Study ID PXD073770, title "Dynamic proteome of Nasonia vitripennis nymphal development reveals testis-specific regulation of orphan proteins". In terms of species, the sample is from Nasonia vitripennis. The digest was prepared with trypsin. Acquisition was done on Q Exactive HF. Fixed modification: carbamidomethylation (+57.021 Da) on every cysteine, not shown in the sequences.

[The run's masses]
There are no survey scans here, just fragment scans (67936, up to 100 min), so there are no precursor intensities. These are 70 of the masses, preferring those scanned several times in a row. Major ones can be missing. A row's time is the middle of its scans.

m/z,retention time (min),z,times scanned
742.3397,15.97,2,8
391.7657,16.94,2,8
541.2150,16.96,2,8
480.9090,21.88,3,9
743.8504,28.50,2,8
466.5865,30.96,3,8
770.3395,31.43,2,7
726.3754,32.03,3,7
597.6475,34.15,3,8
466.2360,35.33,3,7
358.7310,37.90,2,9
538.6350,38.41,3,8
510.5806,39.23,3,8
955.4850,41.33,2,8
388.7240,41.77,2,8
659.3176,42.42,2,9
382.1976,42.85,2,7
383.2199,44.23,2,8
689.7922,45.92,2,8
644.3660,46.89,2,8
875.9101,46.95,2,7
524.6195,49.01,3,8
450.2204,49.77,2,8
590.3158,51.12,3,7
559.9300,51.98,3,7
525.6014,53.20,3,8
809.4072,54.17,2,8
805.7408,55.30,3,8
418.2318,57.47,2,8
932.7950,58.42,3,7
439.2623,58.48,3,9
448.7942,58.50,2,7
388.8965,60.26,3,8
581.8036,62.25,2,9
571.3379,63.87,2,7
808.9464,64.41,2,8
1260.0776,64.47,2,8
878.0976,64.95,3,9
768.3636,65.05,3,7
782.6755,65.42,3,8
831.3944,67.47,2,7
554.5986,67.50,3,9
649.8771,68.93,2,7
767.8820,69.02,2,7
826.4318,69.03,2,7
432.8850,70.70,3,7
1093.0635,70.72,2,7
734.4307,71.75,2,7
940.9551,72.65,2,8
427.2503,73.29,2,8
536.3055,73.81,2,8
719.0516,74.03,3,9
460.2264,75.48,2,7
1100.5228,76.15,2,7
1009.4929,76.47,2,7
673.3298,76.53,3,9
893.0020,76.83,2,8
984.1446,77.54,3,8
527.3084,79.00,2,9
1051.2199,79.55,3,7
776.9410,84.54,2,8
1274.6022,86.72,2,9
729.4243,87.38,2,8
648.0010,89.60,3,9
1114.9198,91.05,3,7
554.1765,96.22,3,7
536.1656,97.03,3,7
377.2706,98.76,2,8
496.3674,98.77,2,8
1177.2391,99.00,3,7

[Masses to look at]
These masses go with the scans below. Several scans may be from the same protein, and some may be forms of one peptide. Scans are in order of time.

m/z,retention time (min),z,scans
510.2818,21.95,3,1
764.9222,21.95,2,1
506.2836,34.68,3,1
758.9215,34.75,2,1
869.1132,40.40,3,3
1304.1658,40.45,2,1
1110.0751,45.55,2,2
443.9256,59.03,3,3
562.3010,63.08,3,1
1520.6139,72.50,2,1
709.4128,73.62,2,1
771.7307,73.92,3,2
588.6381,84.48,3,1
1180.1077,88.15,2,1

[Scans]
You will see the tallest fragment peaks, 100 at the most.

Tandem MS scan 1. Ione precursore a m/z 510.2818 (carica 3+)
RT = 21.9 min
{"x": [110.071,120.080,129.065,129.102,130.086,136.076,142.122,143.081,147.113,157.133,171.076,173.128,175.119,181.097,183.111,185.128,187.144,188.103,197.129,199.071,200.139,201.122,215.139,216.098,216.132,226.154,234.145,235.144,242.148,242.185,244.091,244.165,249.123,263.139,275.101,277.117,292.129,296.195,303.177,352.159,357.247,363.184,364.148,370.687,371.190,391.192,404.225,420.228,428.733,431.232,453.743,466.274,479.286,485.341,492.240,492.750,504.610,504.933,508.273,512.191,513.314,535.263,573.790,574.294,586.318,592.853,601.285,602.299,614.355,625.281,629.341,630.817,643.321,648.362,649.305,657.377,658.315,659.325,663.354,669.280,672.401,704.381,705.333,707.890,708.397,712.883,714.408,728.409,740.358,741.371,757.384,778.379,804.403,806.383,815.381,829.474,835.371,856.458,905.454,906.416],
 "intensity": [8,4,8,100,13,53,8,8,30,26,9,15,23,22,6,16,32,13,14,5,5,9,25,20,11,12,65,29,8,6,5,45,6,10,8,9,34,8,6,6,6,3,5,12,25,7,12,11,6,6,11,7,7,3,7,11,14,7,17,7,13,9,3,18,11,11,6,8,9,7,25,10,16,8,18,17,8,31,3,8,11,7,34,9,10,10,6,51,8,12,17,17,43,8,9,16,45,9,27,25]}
What each peak is: y1 +K 147.113, y2 +P 244.165, y3 +L 357.247, y4 +K 485.341, y8 829.474, y9^2+ +K 479.286, y11^2+ +NL 592.853, y12^2+ +E 657.377, y13^2+ +T 707.890, b2 +NT 216.098, b7 757.384, y1-H2O 129.102, y1-NH3 130.086, y2-H2O 226.154, y12-H2O^2+ 648.362, b2-NH3 199.071, b7-NH3 740.358, b7-NH3^2+ 370.687, a2 188.103, parent-NH3^3+ 504.610, y13^2+ isotope 708.397
Interpretation: NTENLKGTADKLPK (confidence 0.99)
Protein: Sepiapterin reductase (A0A7M7GBY9)

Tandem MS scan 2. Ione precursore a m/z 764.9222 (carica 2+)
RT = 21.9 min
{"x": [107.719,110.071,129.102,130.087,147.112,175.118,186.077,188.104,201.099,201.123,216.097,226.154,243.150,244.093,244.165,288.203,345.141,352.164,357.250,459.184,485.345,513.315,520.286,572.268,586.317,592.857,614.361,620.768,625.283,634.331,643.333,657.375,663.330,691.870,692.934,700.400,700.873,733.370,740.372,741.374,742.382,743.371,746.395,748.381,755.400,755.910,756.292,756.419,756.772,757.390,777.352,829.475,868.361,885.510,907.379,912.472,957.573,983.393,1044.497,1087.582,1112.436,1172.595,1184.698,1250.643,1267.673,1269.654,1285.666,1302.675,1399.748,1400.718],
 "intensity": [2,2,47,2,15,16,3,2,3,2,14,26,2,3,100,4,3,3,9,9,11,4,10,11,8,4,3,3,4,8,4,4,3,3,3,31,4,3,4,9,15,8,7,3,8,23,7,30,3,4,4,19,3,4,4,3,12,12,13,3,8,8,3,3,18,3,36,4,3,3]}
Same neutral mass as scan 1, at another charge and at about the same time. Recurring here: scan 1's b7, y1, y2, y3, y4, y8, y11^2+ and y12^2+.
What each peak is: y1 +K 147.112, y2 +P 244.165, y3 +L 357.250, y4 +K 485.345, y8 829.475, y9 +K 957.573, y11 +NL 1184.698, y11^2+ 592.857, y12^2+ +E 657.375, b2 +NT 216.097, b3 +E 345.141, b4 +N 459.184, b5 +L 572.268, b7 +KG 757.390, b10 +TAD 1044.497, b11 +K 1172.595, b12 +L 1285.666, b12^2+ 643.333, b13^2+ +P 691.870, y1-H2O 129.102, y1-NH3 130.087, b12-H2O 1267.673, b12-H2O^2+ 634.331, a2 188.104, parent-H2O^2+ 755.910, parent-NH3^2+ 756.419, EN internal 244.093
Interpretation: NTENLKGTADKLPK (confidence 0.98)
Protein: Sepiapterin reductase (A0A7M7GBY9)
Looks chimeric with: KPSGASDTAVTPIQR, charge 2, m/z 764.41; its peaks: y1 175.118, b2 226.154, y4 513.315, y5 614.361, y8 885.510, y10 1087.582

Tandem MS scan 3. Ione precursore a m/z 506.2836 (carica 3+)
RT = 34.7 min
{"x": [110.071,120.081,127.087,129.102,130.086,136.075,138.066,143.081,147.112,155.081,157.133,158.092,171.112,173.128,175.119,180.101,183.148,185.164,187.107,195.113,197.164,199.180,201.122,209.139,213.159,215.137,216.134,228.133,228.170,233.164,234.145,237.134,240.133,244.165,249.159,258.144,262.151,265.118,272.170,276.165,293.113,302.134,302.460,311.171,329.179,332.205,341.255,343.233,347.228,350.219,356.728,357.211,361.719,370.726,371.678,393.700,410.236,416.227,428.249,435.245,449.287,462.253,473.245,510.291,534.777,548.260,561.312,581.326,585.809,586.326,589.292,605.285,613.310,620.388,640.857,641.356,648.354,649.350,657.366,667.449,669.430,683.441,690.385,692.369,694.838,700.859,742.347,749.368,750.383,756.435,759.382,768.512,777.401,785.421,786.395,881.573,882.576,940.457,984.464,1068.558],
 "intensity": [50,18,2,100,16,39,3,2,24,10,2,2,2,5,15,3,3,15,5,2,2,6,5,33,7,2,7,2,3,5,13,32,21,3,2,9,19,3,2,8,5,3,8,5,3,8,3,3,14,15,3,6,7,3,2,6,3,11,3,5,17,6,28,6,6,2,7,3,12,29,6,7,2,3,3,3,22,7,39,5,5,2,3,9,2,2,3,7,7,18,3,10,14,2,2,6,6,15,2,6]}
What each peak is: y1 +K 147.112, y2 +S 234.145, y3 +L 347.228, y4 +D 462.253, y6 +SV 648.354, y7 +E 777.401, y8 +Y 940.457, y9 +K 1068.558, y9^2+ 534.777, y11^2+ +IV 640.857, y12^2+ +V 690.385, b2 +HV 237.134, b3 +I 350.219, b4 +V 449.287, b6^2+ +KY 370.726, b7^2+ +E 435.245, b10^2+ +SVD 585.809, y1-H2O 129.102, y1-NH3 130.086, y2-H2O 216.134, y7-H2O 759.382, b3-H2O 332.205, b6-H2O^2+ 361.719, a2 209.139, SVD internal 302.134, IVK internal 341.255, imm H 110.071, imm Y 136.075, y11^2+ isotope 641.356
Interpretation: HVIVKYESVDLSK (confidence 0.99)
Protein: Sepiapterin reductase (A0A7M7GBY9)

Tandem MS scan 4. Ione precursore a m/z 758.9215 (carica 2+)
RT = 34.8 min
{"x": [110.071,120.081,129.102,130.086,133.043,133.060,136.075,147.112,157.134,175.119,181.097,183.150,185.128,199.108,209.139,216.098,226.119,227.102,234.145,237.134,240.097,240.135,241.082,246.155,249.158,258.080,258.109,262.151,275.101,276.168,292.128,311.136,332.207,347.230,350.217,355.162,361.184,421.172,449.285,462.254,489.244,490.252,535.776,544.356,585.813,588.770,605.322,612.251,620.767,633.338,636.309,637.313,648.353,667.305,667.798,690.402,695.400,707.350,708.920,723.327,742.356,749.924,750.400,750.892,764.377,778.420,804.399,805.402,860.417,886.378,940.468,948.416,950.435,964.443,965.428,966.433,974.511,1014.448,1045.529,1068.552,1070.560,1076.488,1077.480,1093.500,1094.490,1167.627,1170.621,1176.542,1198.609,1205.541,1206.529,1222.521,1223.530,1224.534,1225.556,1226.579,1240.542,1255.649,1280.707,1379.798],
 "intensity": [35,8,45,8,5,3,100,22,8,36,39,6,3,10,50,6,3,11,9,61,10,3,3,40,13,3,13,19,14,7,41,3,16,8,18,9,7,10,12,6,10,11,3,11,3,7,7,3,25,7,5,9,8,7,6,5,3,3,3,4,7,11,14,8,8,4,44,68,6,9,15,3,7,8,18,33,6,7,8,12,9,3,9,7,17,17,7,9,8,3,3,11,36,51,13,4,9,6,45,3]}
Same neutral mass as scan 3, at another charge and at about the same time. Shared peaks include that scan's y1, y2, y3, y4, y6, y8, y9 and y12^2+.
What each peak is: y1 +K 147.112, y2 +S 234.145, y3 +L 347.230, y4 +D 462.254, y6 +SV 648.353, y8 +YE 940.468, y9 +K 1068.552, y10 +V 1167.627, y11 +I 1280.707, y12 +V 1379.798, y12^2+ 690.402, b2 +HV 237.134, b3 +I 350.217, b4 +V 449.285, b10 1170.621, b10^2+ 585.813, y1-H2O 129.102, y1-NH3 130.086, b3-H2O 332.207, b11-H2O^2+ 633.338, a2 209.139, parent-H2O^2+ 749.924, parent-NH3^2+ 750.400, imm H 110.071, imm Y 136.075
Interpretation: HVIVKYESVDLSK (confidence 0.99)
Protein: Sepiapterin reductase (A0A7M7GBY9)

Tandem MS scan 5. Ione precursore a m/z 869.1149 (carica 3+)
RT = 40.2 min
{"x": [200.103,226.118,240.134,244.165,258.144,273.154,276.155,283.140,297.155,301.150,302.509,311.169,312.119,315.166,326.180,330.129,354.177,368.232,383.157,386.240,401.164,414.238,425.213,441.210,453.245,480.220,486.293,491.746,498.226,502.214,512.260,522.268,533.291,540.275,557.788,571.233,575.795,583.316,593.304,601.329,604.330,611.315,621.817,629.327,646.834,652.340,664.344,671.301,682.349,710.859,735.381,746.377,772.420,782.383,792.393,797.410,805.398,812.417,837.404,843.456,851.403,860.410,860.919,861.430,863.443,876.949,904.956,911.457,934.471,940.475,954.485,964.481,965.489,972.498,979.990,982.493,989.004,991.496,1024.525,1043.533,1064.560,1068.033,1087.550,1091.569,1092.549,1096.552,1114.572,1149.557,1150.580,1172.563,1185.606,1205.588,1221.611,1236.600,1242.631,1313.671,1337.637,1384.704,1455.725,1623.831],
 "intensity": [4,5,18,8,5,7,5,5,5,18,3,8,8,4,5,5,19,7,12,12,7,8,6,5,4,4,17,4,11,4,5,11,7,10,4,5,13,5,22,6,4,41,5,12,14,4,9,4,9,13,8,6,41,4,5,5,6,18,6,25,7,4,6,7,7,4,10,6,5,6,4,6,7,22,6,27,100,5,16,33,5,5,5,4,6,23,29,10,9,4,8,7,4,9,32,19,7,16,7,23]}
What each peak is: y2 +EK 276.155, y4 +KE 533.291, y5 +A 604.330, y7 +PA 772.420, y8 +A 843.456, y9 +E 972.498, y10 +A 1043.533, y10^2+ 522.268, y11 +A 1114.572, y11^2+ 557.788, y12 +A 1185.606, y12^2+ 593.304, y13 +G 1242.631, y13^2+ 621.817, y14 +A 1313.671, y15 +A 1384.704, y16 +A 1455.725, y18 +PA 1623.831, y18^2+ 812.417, y21^2+ +GGA 904.956, y22^2+ +A 940.475, y23^2+ +P 989.004, y24^2+ +A 1024.525, y25^2+ +S 1068.033, y26^2+ +G 1096.552, b3 +IGS 258.144, b4 +G 315.166, b5 +V 414.238, b8 +GSA 629.327, b10 +PA 797.410, b12 +GG 911.457, b13 +A 982.493, b15 +PA 1150.580, b16 +A 1221.611, y9-H2O 954.485, y23-H2O^2+ 979.990, y26-H2O^2+ 1087.550, b3-H2O 240.134, b4-H2O 297.155, b6-H2O 453.245, b7-H2O 540.275, b8-H2O 611.315, b13-H2O 964.481, b28-NH3^2+ 1092.549, a5 386.240, a8 601.329, parent-NH3^3+ 863.443, AAG internal 200.103, PAG internal 226.118, PAGG internal 283.140, GSGV internal 301.150, APAA internal 311.169, PAGGA internal 354.177, b13-H2O isotope 965.489
Interpretation: IGSGVGSAPAGGAPAAAAGAAAEAPAAKEEK (confidence 0.99)
Protein: Large ribosomal subunit protein P1 (100117550, A0A7M7G3F8)

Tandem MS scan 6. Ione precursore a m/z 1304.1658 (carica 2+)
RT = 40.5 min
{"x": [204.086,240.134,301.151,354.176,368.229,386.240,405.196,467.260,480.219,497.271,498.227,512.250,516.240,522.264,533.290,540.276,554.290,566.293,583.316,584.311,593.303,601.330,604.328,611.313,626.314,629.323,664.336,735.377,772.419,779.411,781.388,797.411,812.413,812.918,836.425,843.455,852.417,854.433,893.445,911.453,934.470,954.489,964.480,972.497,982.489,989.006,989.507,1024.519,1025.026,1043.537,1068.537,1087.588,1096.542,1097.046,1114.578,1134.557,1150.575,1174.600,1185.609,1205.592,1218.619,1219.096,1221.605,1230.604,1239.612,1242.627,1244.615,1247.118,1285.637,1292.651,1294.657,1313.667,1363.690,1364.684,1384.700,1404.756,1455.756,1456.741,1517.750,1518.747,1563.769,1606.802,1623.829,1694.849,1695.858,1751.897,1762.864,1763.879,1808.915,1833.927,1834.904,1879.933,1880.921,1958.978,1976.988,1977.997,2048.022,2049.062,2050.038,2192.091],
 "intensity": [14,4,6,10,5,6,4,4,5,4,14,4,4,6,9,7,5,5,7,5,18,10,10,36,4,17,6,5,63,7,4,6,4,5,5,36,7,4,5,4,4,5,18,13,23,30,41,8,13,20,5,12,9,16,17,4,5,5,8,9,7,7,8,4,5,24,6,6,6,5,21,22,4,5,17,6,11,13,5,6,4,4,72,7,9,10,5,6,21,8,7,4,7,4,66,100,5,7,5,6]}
What each peak is: y3 +EEK 405.196, y4 +K 533.290, y5 +A 604.328, y7 +PA 772.419, y8 +A 843.455, y9 +E 972.497, y10 +A 1043.537, y11 +A 1114.578, y12 +A 1185.609, y13 +G 1242.627, y14 +A 1313.667, y15 +A 1384.700, y16 +A 1455.756, y18 +PA 1623.829, y18^2+ 812.413, y19 +A 1694.849, y20 +G 1751.897, y21 +G 1808.915, y22 +A 1879.933, y23 +P 1976.988, y23^2+ 989.006, y24 +A 2048.022, y24^2+ 1024.519, y26 +GS 2192.091, y26^2+ 1096.542, y28^2+ +GV 1174.600, b8 629.323, b10 +PA 797.411, b11 +G 854.433, b12 +G 911.453, b13 +A 982.489, b15 +PA 1150.575, b16 +A 1221.605, b17 +A 1292.651, b18 +A 1363.690, b23 1762.864, b24 +A 1833.927, y9-H2O 954.489, y18-NH3 1606.802, y23-H2O 1958.978, b3-H2O 240.134, b7-H2O 540.276, b8-H2O 611.313, b10-H2O 779.411, b11-H2O 836.425, b12-H2O 893.445, b13-H2O 964.480, a8 601.330, parent-NH3^2+ 1294.657, GSGV internal 301.151, PAGGA internal 354.176, PAAK internal 368.229, PAAKE internal 497.271, PAAKEE internal 626.314, y18^2+ isotope 812.918, y23^2+ isotope 989.507, y24^2+ isotope 1025.026, y26^2+ isotope 1097.046, b18 isotope 1364.684, y19 isotope 1695.858, b23 isotope 1763.879, y22 isotope 1880.921, y23 isotope 1977.997
Interpretation: IGSGVGSAPAGGAPAAAAGAAAEAPAAKEEK isolated at M+2 (confidence 0.99)
Protein: Large ribosomal subunit protein P1 (100117550, A0A7M7G3F8)

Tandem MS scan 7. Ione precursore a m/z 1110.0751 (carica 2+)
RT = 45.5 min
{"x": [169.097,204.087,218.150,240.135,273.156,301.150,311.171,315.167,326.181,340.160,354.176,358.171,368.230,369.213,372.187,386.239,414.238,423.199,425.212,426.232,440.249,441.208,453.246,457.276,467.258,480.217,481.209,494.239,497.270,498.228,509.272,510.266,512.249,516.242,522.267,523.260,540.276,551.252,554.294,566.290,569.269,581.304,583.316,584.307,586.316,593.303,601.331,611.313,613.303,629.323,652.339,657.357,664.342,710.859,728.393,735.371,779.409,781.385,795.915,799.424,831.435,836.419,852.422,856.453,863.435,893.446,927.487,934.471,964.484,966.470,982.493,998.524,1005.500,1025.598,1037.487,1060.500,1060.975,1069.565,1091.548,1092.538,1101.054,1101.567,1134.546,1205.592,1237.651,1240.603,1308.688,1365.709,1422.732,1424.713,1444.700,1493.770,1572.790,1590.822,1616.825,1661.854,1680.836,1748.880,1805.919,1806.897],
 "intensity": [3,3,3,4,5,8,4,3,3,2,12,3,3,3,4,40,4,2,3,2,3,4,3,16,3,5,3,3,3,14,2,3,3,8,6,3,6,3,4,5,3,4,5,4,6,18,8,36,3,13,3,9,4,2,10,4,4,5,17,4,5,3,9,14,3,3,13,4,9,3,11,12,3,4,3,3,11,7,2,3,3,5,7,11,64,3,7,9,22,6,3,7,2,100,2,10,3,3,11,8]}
Relative to scan 5, this peptide measures about 386.19 Da lighter. Recurring here: scan 5's b4, b5, b8 and b13. Moved by the same mass: scan 5's y5 to 218.150 (y2 here), y7 to 386.239 (y4 here), y8 to 457.276 (y5 here), y9 to 586.316 (y6 here), y10 to 657.357 (y7 here).
What each peak is: y2 +AK 218.150, y4 +PA 386.239, y5 +A 457.276, y6 +E 586.316, y7 +A 657.357, y8 +A 728.393, y9 +A 799.424, y10 +G 856.453, y11 +A 927.487, y12 +A 998.524, y13 +A 1069.565, y15 +PA 1237.651, y16 +A 1308.688, y17 +G 1365.709, y18 +G 1422.732, y19 +A 1493.770, y20 +P 1590.822, y20^2+ 795.915, y21 +A 1661.854, y21^2+ 831.435, y22 +S 1748.880, y23 +G 1805.919, b4 315.167, b5 +V 414.238, b8 +GSA 629.323, b13 982.493, y4-H2O 368.230, y4-NH3 369.213, y5-NH3 440.249, b3-H2O 240.135, b6-H2O 453.246, b7-H2O 540.276, b8-H2O 611.313, b10-H2O 779.409, b11-H2O 836.419, b12-H2O 893.446, b13-H2O 964.484, a8 601.331, parent-NH3^2+ 1101.567, AP internal 169.097, GSGV internal 301.150, APAA internal 311.171, PAGGA internal 354.176
Interpretation: IGSGVGSAPAGGAPAAAAGAAAEAPAAK (confidence 0.99)
Protein: Large ribosomal subunit protein P1 (100117550, A0A7M7G3F8)

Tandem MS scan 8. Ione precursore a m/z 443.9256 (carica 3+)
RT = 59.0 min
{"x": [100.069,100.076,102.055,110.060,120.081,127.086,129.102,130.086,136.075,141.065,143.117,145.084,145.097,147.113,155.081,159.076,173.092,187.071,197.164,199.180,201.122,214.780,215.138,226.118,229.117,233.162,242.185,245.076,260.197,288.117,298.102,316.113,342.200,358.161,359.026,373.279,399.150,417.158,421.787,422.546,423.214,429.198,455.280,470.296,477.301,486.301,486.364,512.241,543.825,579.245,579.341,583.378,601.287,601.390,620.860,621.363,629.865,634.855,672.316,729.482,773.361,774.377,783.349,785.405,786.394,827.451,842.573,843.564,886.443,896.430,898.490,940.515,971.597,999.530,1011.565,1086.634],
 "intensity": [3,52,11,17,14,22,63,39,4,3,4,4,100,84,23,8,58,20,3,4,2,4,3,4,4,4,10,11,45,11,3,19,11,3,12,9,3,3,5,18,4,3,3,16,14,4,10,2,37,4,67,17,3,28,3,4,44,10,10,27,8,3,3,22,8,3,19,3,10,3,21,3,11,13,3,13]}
What each peak is: y1 +K 147.113, y2 +I 260.197, y3 +I 373.279, y4 +I 486.364, y5 +D 601.390, y6 +K 729.482, y7 +L 842.573, y7^2+ 421.787, y8 +E 971.597, y8^2+ 486.301, y9 +D 1086.634, y9^2+ 543.825, y10^2+ +A 579.341, y11^2+ +T 629.865, b2 +AT 173.092, b6 601.287, y1-H2O 129.102, y1-NH3 130.086, y2-H2O 242.185, y5-H2O 583.378, y8-H2O^2+ 477.301, y11-H2O^2+ 620.860, y11-NH3^2+ 621.363, b2-H2O 155.081, b3-H2O 226.118, a2 145.097, AD-CO internal 159.076, AD internal 187.071, DI-CO internal 201.122, DI internal 229.117, DE internal 245.076, TAD internal 288.117, ADE-H2O internal 298.102, ADE internal 316.113, DII internal 342.200, DEL internal 358.161, TADE internal 417.158, ADEL internal 429.198, LKDI internal 470.296, imm E 102.055
Interpretation: ATADELKDIIIK (confidence 0.99)
Protein: Sepiapterin reductase (A0A7M7GBY9)

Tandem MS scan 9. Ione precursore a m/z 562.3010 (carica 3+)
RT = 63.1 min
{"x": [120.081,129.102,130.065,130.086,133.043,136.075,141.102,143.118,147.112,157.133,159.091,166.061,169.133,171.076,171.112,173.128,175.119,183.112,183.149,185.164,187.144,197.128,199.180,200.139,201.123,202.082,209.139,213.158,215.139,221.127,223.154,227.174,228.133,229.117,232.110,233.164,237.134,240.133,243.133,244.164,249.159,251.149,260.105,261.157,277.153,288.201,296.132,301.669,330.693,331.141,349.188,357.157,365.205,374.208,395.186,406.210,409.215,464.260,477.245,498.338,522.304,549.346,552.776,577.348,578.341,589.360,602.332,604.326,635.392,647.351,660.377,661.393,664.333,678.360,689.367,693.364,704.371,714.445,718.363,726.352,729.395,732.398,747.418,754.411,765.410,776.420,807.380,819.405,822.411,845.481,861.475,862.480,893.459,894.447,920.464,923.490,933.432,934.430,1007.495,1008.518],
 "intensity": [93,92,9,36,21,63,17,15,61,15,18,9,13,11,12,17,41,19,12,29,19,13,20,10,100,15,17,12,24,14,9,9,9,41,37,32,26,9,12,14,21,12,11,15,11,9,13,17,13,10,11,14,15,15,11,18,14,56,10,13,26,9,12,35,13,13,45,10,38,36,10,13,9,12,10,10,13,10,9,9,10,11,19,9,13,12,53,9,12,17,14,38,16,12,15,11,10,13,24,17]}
What each peak is: y1 +K 147.112, y3 +AM 349.188, y4 +Q 477.245, y6 +GI 647.351, y7 +C 807.380, y8 +L 920.464, y9 +S 1007.495, b2 +HV 237.134, b4 +IN 464.260, b5 +I 577.348, b13^2+ 704.371, y1-H2O 129.102, y1-NH3 130.086, y14-H2O^2+ 765.410, b6-H2O 660.377, b6-H2O^2+ 330.693, b7-H2O 747.418, b7-H2O^2+ 374.208, b8-NH3 861.475, a2 209.139, a5 549.346, LCG internal 331.141, imm C(cam) 133.043
Interpretation: HVINITSLCGIQAMK (confidence 0.99)
Protein: Sepiapterin reductase (A0A7M7GBY9)
Looks chimeric with: TGHLLLIDDTPVCVK, charge 3, m/z 560.97; its peaks: b3 296.132, y3 406.210, b4 409.215, b5 522.304, y5 602.332, y8 933.432

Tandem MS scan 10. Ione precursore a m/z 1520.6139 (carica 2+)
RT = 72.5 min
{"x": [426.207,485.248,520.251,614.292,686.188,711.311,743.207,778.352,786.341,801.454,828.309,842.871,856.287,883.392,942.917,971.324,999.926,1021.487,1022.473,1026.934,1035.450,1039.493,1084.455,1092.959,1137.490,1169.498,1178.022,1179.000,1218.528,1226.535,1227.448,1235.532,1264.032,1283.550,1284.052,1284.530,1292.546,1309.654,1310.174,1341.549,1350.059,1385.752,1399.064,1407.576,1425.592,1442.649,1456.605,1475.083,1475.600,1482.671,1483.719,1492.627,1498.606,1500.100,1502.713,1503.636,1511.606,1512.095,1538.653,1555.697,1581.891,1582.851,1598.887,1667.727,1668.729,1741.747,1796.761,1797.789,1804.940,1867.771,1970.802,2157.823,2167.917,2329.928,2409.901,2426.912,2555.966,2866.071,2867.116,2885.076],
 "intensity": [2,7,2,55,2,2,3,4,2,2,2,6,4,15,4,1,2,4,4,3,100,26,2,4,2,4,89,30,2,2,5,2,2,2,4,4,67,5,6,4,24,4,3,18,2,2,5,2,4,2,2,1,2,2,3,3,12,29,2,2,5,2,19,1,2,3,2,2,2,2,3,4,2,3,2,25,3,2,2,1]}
What each peak is: none made
Interpretation: not identified

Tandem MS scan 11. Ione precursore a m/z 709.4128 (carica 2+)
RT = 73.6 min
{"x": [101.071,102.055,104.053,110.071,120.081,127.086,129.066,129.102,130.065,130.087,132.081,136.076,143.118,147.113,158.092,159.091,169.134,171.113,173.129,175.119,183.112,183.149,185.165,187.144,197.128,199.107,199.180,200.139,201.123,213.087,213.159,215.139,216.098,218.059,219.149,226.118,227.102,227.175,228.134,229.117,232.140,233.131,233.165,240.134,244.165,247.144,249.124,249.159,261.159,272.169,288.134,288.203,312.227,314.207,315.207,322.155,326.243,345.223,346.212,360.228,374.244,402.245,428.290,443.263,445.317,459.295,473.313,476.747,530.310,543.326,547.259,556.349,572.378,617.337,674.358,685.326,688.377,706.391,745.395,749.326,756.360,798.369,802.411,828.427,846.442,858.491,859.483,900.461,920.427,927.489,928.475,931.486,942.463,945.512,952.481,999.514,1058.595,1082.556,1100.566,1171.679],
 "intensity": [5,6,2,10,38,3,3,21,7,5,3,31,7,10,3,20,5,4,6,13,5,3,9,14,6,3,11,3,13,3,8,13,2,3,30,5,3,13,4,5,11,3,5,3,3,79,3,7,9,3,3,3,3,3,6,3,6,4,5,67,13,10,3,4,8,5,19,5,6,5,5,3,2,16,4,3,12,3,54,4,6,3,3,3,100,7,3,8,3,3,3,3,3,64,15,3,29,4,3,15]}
What each peak is: y1 +R 175.119, y2 +G 232.140, y3 +I 345.223, y4 +G 402.245, y5 +Q 530.310, y6 +S 617.337, y7 +A 688.377, y8 +G 745.395, y9 +T 846.442, y10 +V 945.512, y11 +L 1058.595, y12 +L 1171.679, b2 +VF 247.144, b3 +L 360.228, b4 +L 473.313, b5 +V 572.378, y1-NH3 158.092, y9-H2O 828.427, y10-NH3 928.475, a2 219.149, a4 445.317, GA internal 129.066, GI-CO internal 143.118, GI internal 171.113, VT-CO internal 173.129, VT-H2O internal 183.112, LV-CO internal 185.165, LL-CO internal 199.180, VT internal 201.123, LV internal 213.159, SQ internal 216.098, LL internal 227.175, GIG internal 228.134, FL-CO internal 233.165, FL internal 261.159, LVT internal 314.207, LLV internal 326.243, FLL internal 374.244, imm Q 101.071, imm F 120.081
Interpretation: VFLLVTGASQGIGR (confidence 0.99)
Protein: Sepiapterin reductase (A0A7M7GBY9)

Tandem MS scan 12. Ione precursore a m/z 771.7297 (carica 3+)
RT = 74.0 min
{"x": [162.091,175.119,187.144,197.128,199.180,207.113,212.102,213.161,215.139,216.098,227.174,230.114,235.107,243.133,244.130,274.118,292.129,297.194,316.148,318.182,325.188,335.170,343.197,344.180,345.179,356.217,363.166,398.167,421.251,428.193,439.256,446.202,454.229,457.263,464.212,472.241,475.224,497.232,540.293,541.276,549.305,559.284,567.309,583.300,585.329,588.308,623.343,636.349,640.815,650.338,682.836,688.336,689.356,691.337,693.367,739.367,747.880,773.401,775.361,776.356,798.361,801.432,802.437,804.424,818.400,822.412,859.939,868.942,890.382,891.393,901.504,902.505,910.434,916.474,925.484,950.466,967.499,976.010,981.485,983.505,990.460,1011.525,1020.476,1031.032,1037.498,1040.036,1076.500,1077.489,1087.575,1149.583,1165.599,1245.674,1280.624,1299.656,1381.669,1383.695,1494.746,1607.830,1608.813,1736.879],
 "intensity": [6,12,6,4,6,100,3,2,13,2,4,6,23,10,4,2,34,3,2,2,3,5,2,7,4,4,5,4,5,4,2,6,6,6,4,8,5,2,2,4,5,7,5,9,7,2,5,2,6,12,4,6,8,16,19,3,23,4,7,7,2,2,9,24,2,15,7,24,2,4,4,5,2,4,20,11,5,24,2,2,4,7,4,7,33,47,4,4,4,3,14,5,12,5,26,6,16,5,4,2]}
What each peak is: y1 +R 175.119, y3 +FV 421.251, y5 +SQ 636.349, y6 +G 693.367, y7 +E 822.412, y8 +Q 950.466, y9 +S 1037.498, y10 +K 1165.599, y10^2+ 583.300, y11 +D 1280.624, y11^2+ 640.815, y12 +T 1381.669, y12^2+ 691.337, y13 +I 1494.746, y13^2+ 747.880, y14 +I 1607.830, y14^2+ 804.424, y15 +E 1736.879, y15^2+ 868.942, y16^2+ +L 925.484, y17^2+ +T 976.010, y18^2+ +A 1011.525, y19^2+ +G 1040.036, b2 +SF 235.107, b3 +G 292.129, b4 +A 363.166, b5 +T 464.212, y9-NH3 1020.476, y13-NH3^2+ 739.367, y15-H2O^2+ 859.939, y16-H2O^2+ 916.474, y17-NH3^2+ 967.499, y19-H2O^2+ 1031.032, b3-H2O 274.118, b5-H2O 446.202, b6-H2O 559.284, b7-H2O 688.336, a2 207.113, a4 335.170, TL-CO internal 187.144, TL-H2O internal 197.128, II-CO internal 199.180, GAT-H2O internal 212.102, TL internal 215.139, SQ internal 216.098, II internal 227.174, GAT internal 230.114, LE internal 243.133, DK internal 244.130, GATL internal 343.197, TLE internal 344.180, TDK internal 345.179, LEI internal 356.217, TLEI internal 457.263
Interpretation: SFGATLEIITDKSQEGSQFVR (confidence 0.99)
Protein: Eukaryotic peptide chain release factor subunit 1 (100118208, A0A7M7H6Y0)

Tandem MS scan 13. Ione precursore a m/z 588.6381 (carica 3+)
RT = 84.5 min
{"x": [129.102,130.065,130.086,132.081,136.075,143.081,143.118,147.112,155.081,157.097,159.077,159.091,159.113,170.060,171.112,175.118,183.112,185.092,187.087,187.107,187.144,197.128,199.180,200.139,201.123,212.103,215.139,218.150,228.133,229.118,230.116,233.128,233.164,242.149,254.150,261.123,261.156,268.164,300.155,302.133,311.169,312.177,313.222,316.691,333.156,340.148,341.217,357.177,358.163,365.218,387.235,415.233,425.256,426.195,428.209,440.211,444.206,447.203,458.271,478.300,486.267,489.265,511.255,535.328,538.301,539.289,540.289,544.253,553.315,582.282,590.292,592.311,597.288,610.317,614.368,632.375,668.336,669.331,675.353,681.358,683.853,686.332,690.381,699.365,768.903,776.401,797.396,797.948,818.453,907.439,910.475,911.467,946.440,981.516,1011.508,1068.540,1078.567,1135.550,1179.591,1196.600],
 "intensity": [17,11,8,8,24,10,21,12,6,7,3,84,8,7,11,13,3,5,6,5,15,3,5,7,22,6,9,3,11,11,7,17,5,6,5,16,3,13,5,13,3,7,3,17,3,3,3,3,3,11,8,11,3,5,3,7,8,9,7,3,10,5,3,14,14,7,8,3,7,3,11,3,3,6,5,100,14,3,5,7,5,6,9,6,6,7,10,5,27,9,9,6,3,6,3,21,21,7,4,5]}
What each peak is: y1 +K 147.112, y2 +A 218.150, y3 +F 365.218, y3^2+ 183.112, y4 +L 478.300, y5^2+ +G 268.164, y6 +P 632.375, y6^2+ 316.691, y7 +W 818.453, y8 +Y 981.516, y9 +P 1078.567, b2 +AA 143.081, b3 +S 230.116, b5 +VD 444.206, b7 +IE 686.332, b9 +PY 946.440, y1-H2O 129.102, y1-NH3 130.086, y2-H2O 200.139, y2-NH3 201.123, b3-H2O 212.103, b4-H2O 311.169, b5-H2O 426.195, GL-CO internal 143.118, PG internal 155.081, AS internal 159.077, SV-CO internal 159.113, GL internal 171.112, SV internal 187.107, DI internal 229.118, PY-CO internal 233.128, PY internal 261.123, SVD internal 302.133, PGLF internal 415.233, PYW internal 447.203, PGLFA internal 486.267, PYWP internal 544.253, imm Y 136.075, imm W 159.091
Interpretation: AASVDIEPYWPGLFAK (confidence 0.99)
Protein: Large ribosomal subunit protein P1 (100117550, A0A7M7G3F8)

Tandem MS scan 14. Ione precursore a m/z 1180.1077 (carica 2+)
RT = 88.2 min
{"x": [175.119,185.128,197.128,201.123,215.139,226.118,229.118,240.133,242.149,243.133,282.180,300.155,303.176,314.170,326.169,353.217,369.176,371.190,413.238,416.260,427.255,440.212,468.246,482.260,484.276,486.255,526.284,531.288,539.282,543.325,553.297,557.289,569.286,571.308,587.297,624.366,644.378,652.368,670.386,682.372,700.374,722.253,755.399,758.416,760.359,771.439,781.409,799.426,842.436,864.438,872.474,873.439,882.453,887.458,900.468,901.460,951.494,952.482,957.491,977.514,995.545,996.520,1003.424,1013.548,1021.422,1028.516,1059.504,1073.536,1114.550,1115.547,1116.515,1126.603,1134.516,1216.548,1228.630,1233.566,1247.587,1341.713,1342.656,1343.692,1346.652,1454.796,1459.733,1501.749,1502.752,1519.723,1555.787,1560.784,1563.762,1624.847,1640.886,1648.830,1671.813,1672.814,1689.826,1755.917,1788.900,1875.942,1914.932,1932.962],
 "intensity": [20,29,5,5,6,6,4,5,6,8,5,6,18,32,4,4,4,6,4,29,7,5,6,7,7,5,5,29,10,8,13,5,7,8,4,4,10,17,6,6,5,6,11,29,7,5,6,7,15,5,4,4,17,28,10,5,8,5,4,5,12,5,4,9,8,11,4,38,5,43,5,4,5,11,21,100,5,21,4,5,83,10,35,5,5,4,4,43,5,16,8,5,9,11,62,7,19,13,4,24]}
What each peak is: y1 +R 175.119, y2 +Q 303.176, y3 +I 416.260, y4 +D 531.288, y5 +L 644.378, y6 +N 758.416, y7 +E 887.458, y8 +W 1073.536, y9 +C 1233.566, y10 +I 1346.652, y11 +L 1459.733, y12 +T 1560.784, y13 +E 1689.826, y14 +V 1788.900, y15 +S 1875.942, y16 +G 1932.962, b2 +AL 185.128, b3 +E 314.170, b4 +L 427.255, b5 +G 484.276, b6 +S 571.308, b8 +VE 799.426, b9 +T 900.468, b10 +L 1013.548, y9-NH3 1216.548, y13-H2O 1671.813, y13-NH3 1672.814, y16-H2O 1914.932, b6-H2O 553.297, b7-H2O 652.368, b8-H2O 781.409, b9-H2O 882.453, b10-H2O 995.545, a9 872.474, TL-H2O internal 197.128, VE-CO internal 201.123, TL internal 215.139, VE internal 229.118, IQ internal 242.149, LE internal 243.133, ELG internal 300.155, LELG internal 413.238
Interpretation: ALELGSVETLICWENLDIQR (confidence 0.99)
Protein: Eukaryotic peptide chain release factor subunit 1 (100118208, A0A7M7H6Y0)

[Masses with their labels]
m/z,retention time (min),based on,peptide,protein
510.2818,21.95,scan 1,NTENLKGTADKLPK,Sepiapterin reductase (A0A7M7GBY9)
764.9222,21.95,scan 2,NTENLKGTADKLPK,Sepiapterin reductase (A0A7M7GBY9)
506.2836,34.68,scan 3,HVIVKYESVDLSK,Sepiapterin reductase (A0A7M7GBY9)
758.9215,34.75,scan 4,HVIVKYESVDLSK,Sepiapterin reductase (A0A7M7GBY9)
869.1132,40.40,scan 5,IGSGVGSAPAGGAPAAAAGAAAEAPAAKEEK,Large ribosomal subunit protein P1 (A0A7M7G3F8)
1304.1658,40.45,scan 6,IGSGVGSAPAGGAPAAAAGAAAEAPAAKEEK isolated at M+2,Large ribosomal subunit protein P1 (A0A7M7G3F8)
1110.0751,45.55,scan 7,IGSGVGSAPAGGAPAAAAGAAAEAPAAK,Large ribosomal subunit protein P1 (A0A7M7G3F8)
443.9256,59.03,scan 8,ATADELKDIIIK,Sepiapterin reductase (A0A7M7GBY9)
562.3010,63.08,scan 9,HVINITSLCGIQAMK,Sepiapterin reductase (A0A7M7GBY9)
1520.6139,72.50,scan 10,unknown,-
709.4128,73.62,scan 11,VFLLVTGASQGIGR,Sepiapterin reductase (A0A7M7GBY9)
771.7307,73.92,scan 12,SFGATLEIITDKSQEGSQFVR,Eukaryotic peptide chain release factor subunit 1 (A0A7M7H6Y0)
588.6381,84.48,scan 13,AASVDIEPYWPGLFAK,Large ribosomal subunit protein P1 (A0A7M7G3F8)
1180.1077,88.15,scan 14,ALELGSVETLICWENLDIQR,Eukaryotic peptide chain release factor subunit 1 (A0A7M7H6Y0)

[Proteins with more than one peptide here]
- Scans 1, 2, 3, 4, 8, 9 and 11: 5 peptides of Sepiapterin reductase (A0A7M7GBY9). These scans cover residues 10-23, 45-83 and 151-165 of its 262 residues.
- Scans 5, 6, 7 and 13: 3 peptides of Large ribosomal subunit protein P1 (100117550, A0A7M7G3F8). These scans cover residues 34-49 and 63-93 of its 112 residues.
- Scans 12 and 14: 2 peptides of Eukaryotic peptide chain release factor subunit 1 (100118208, A0A7M7H6Y0). These scans cover residues 311-330 and 384-404 of its 437 residues.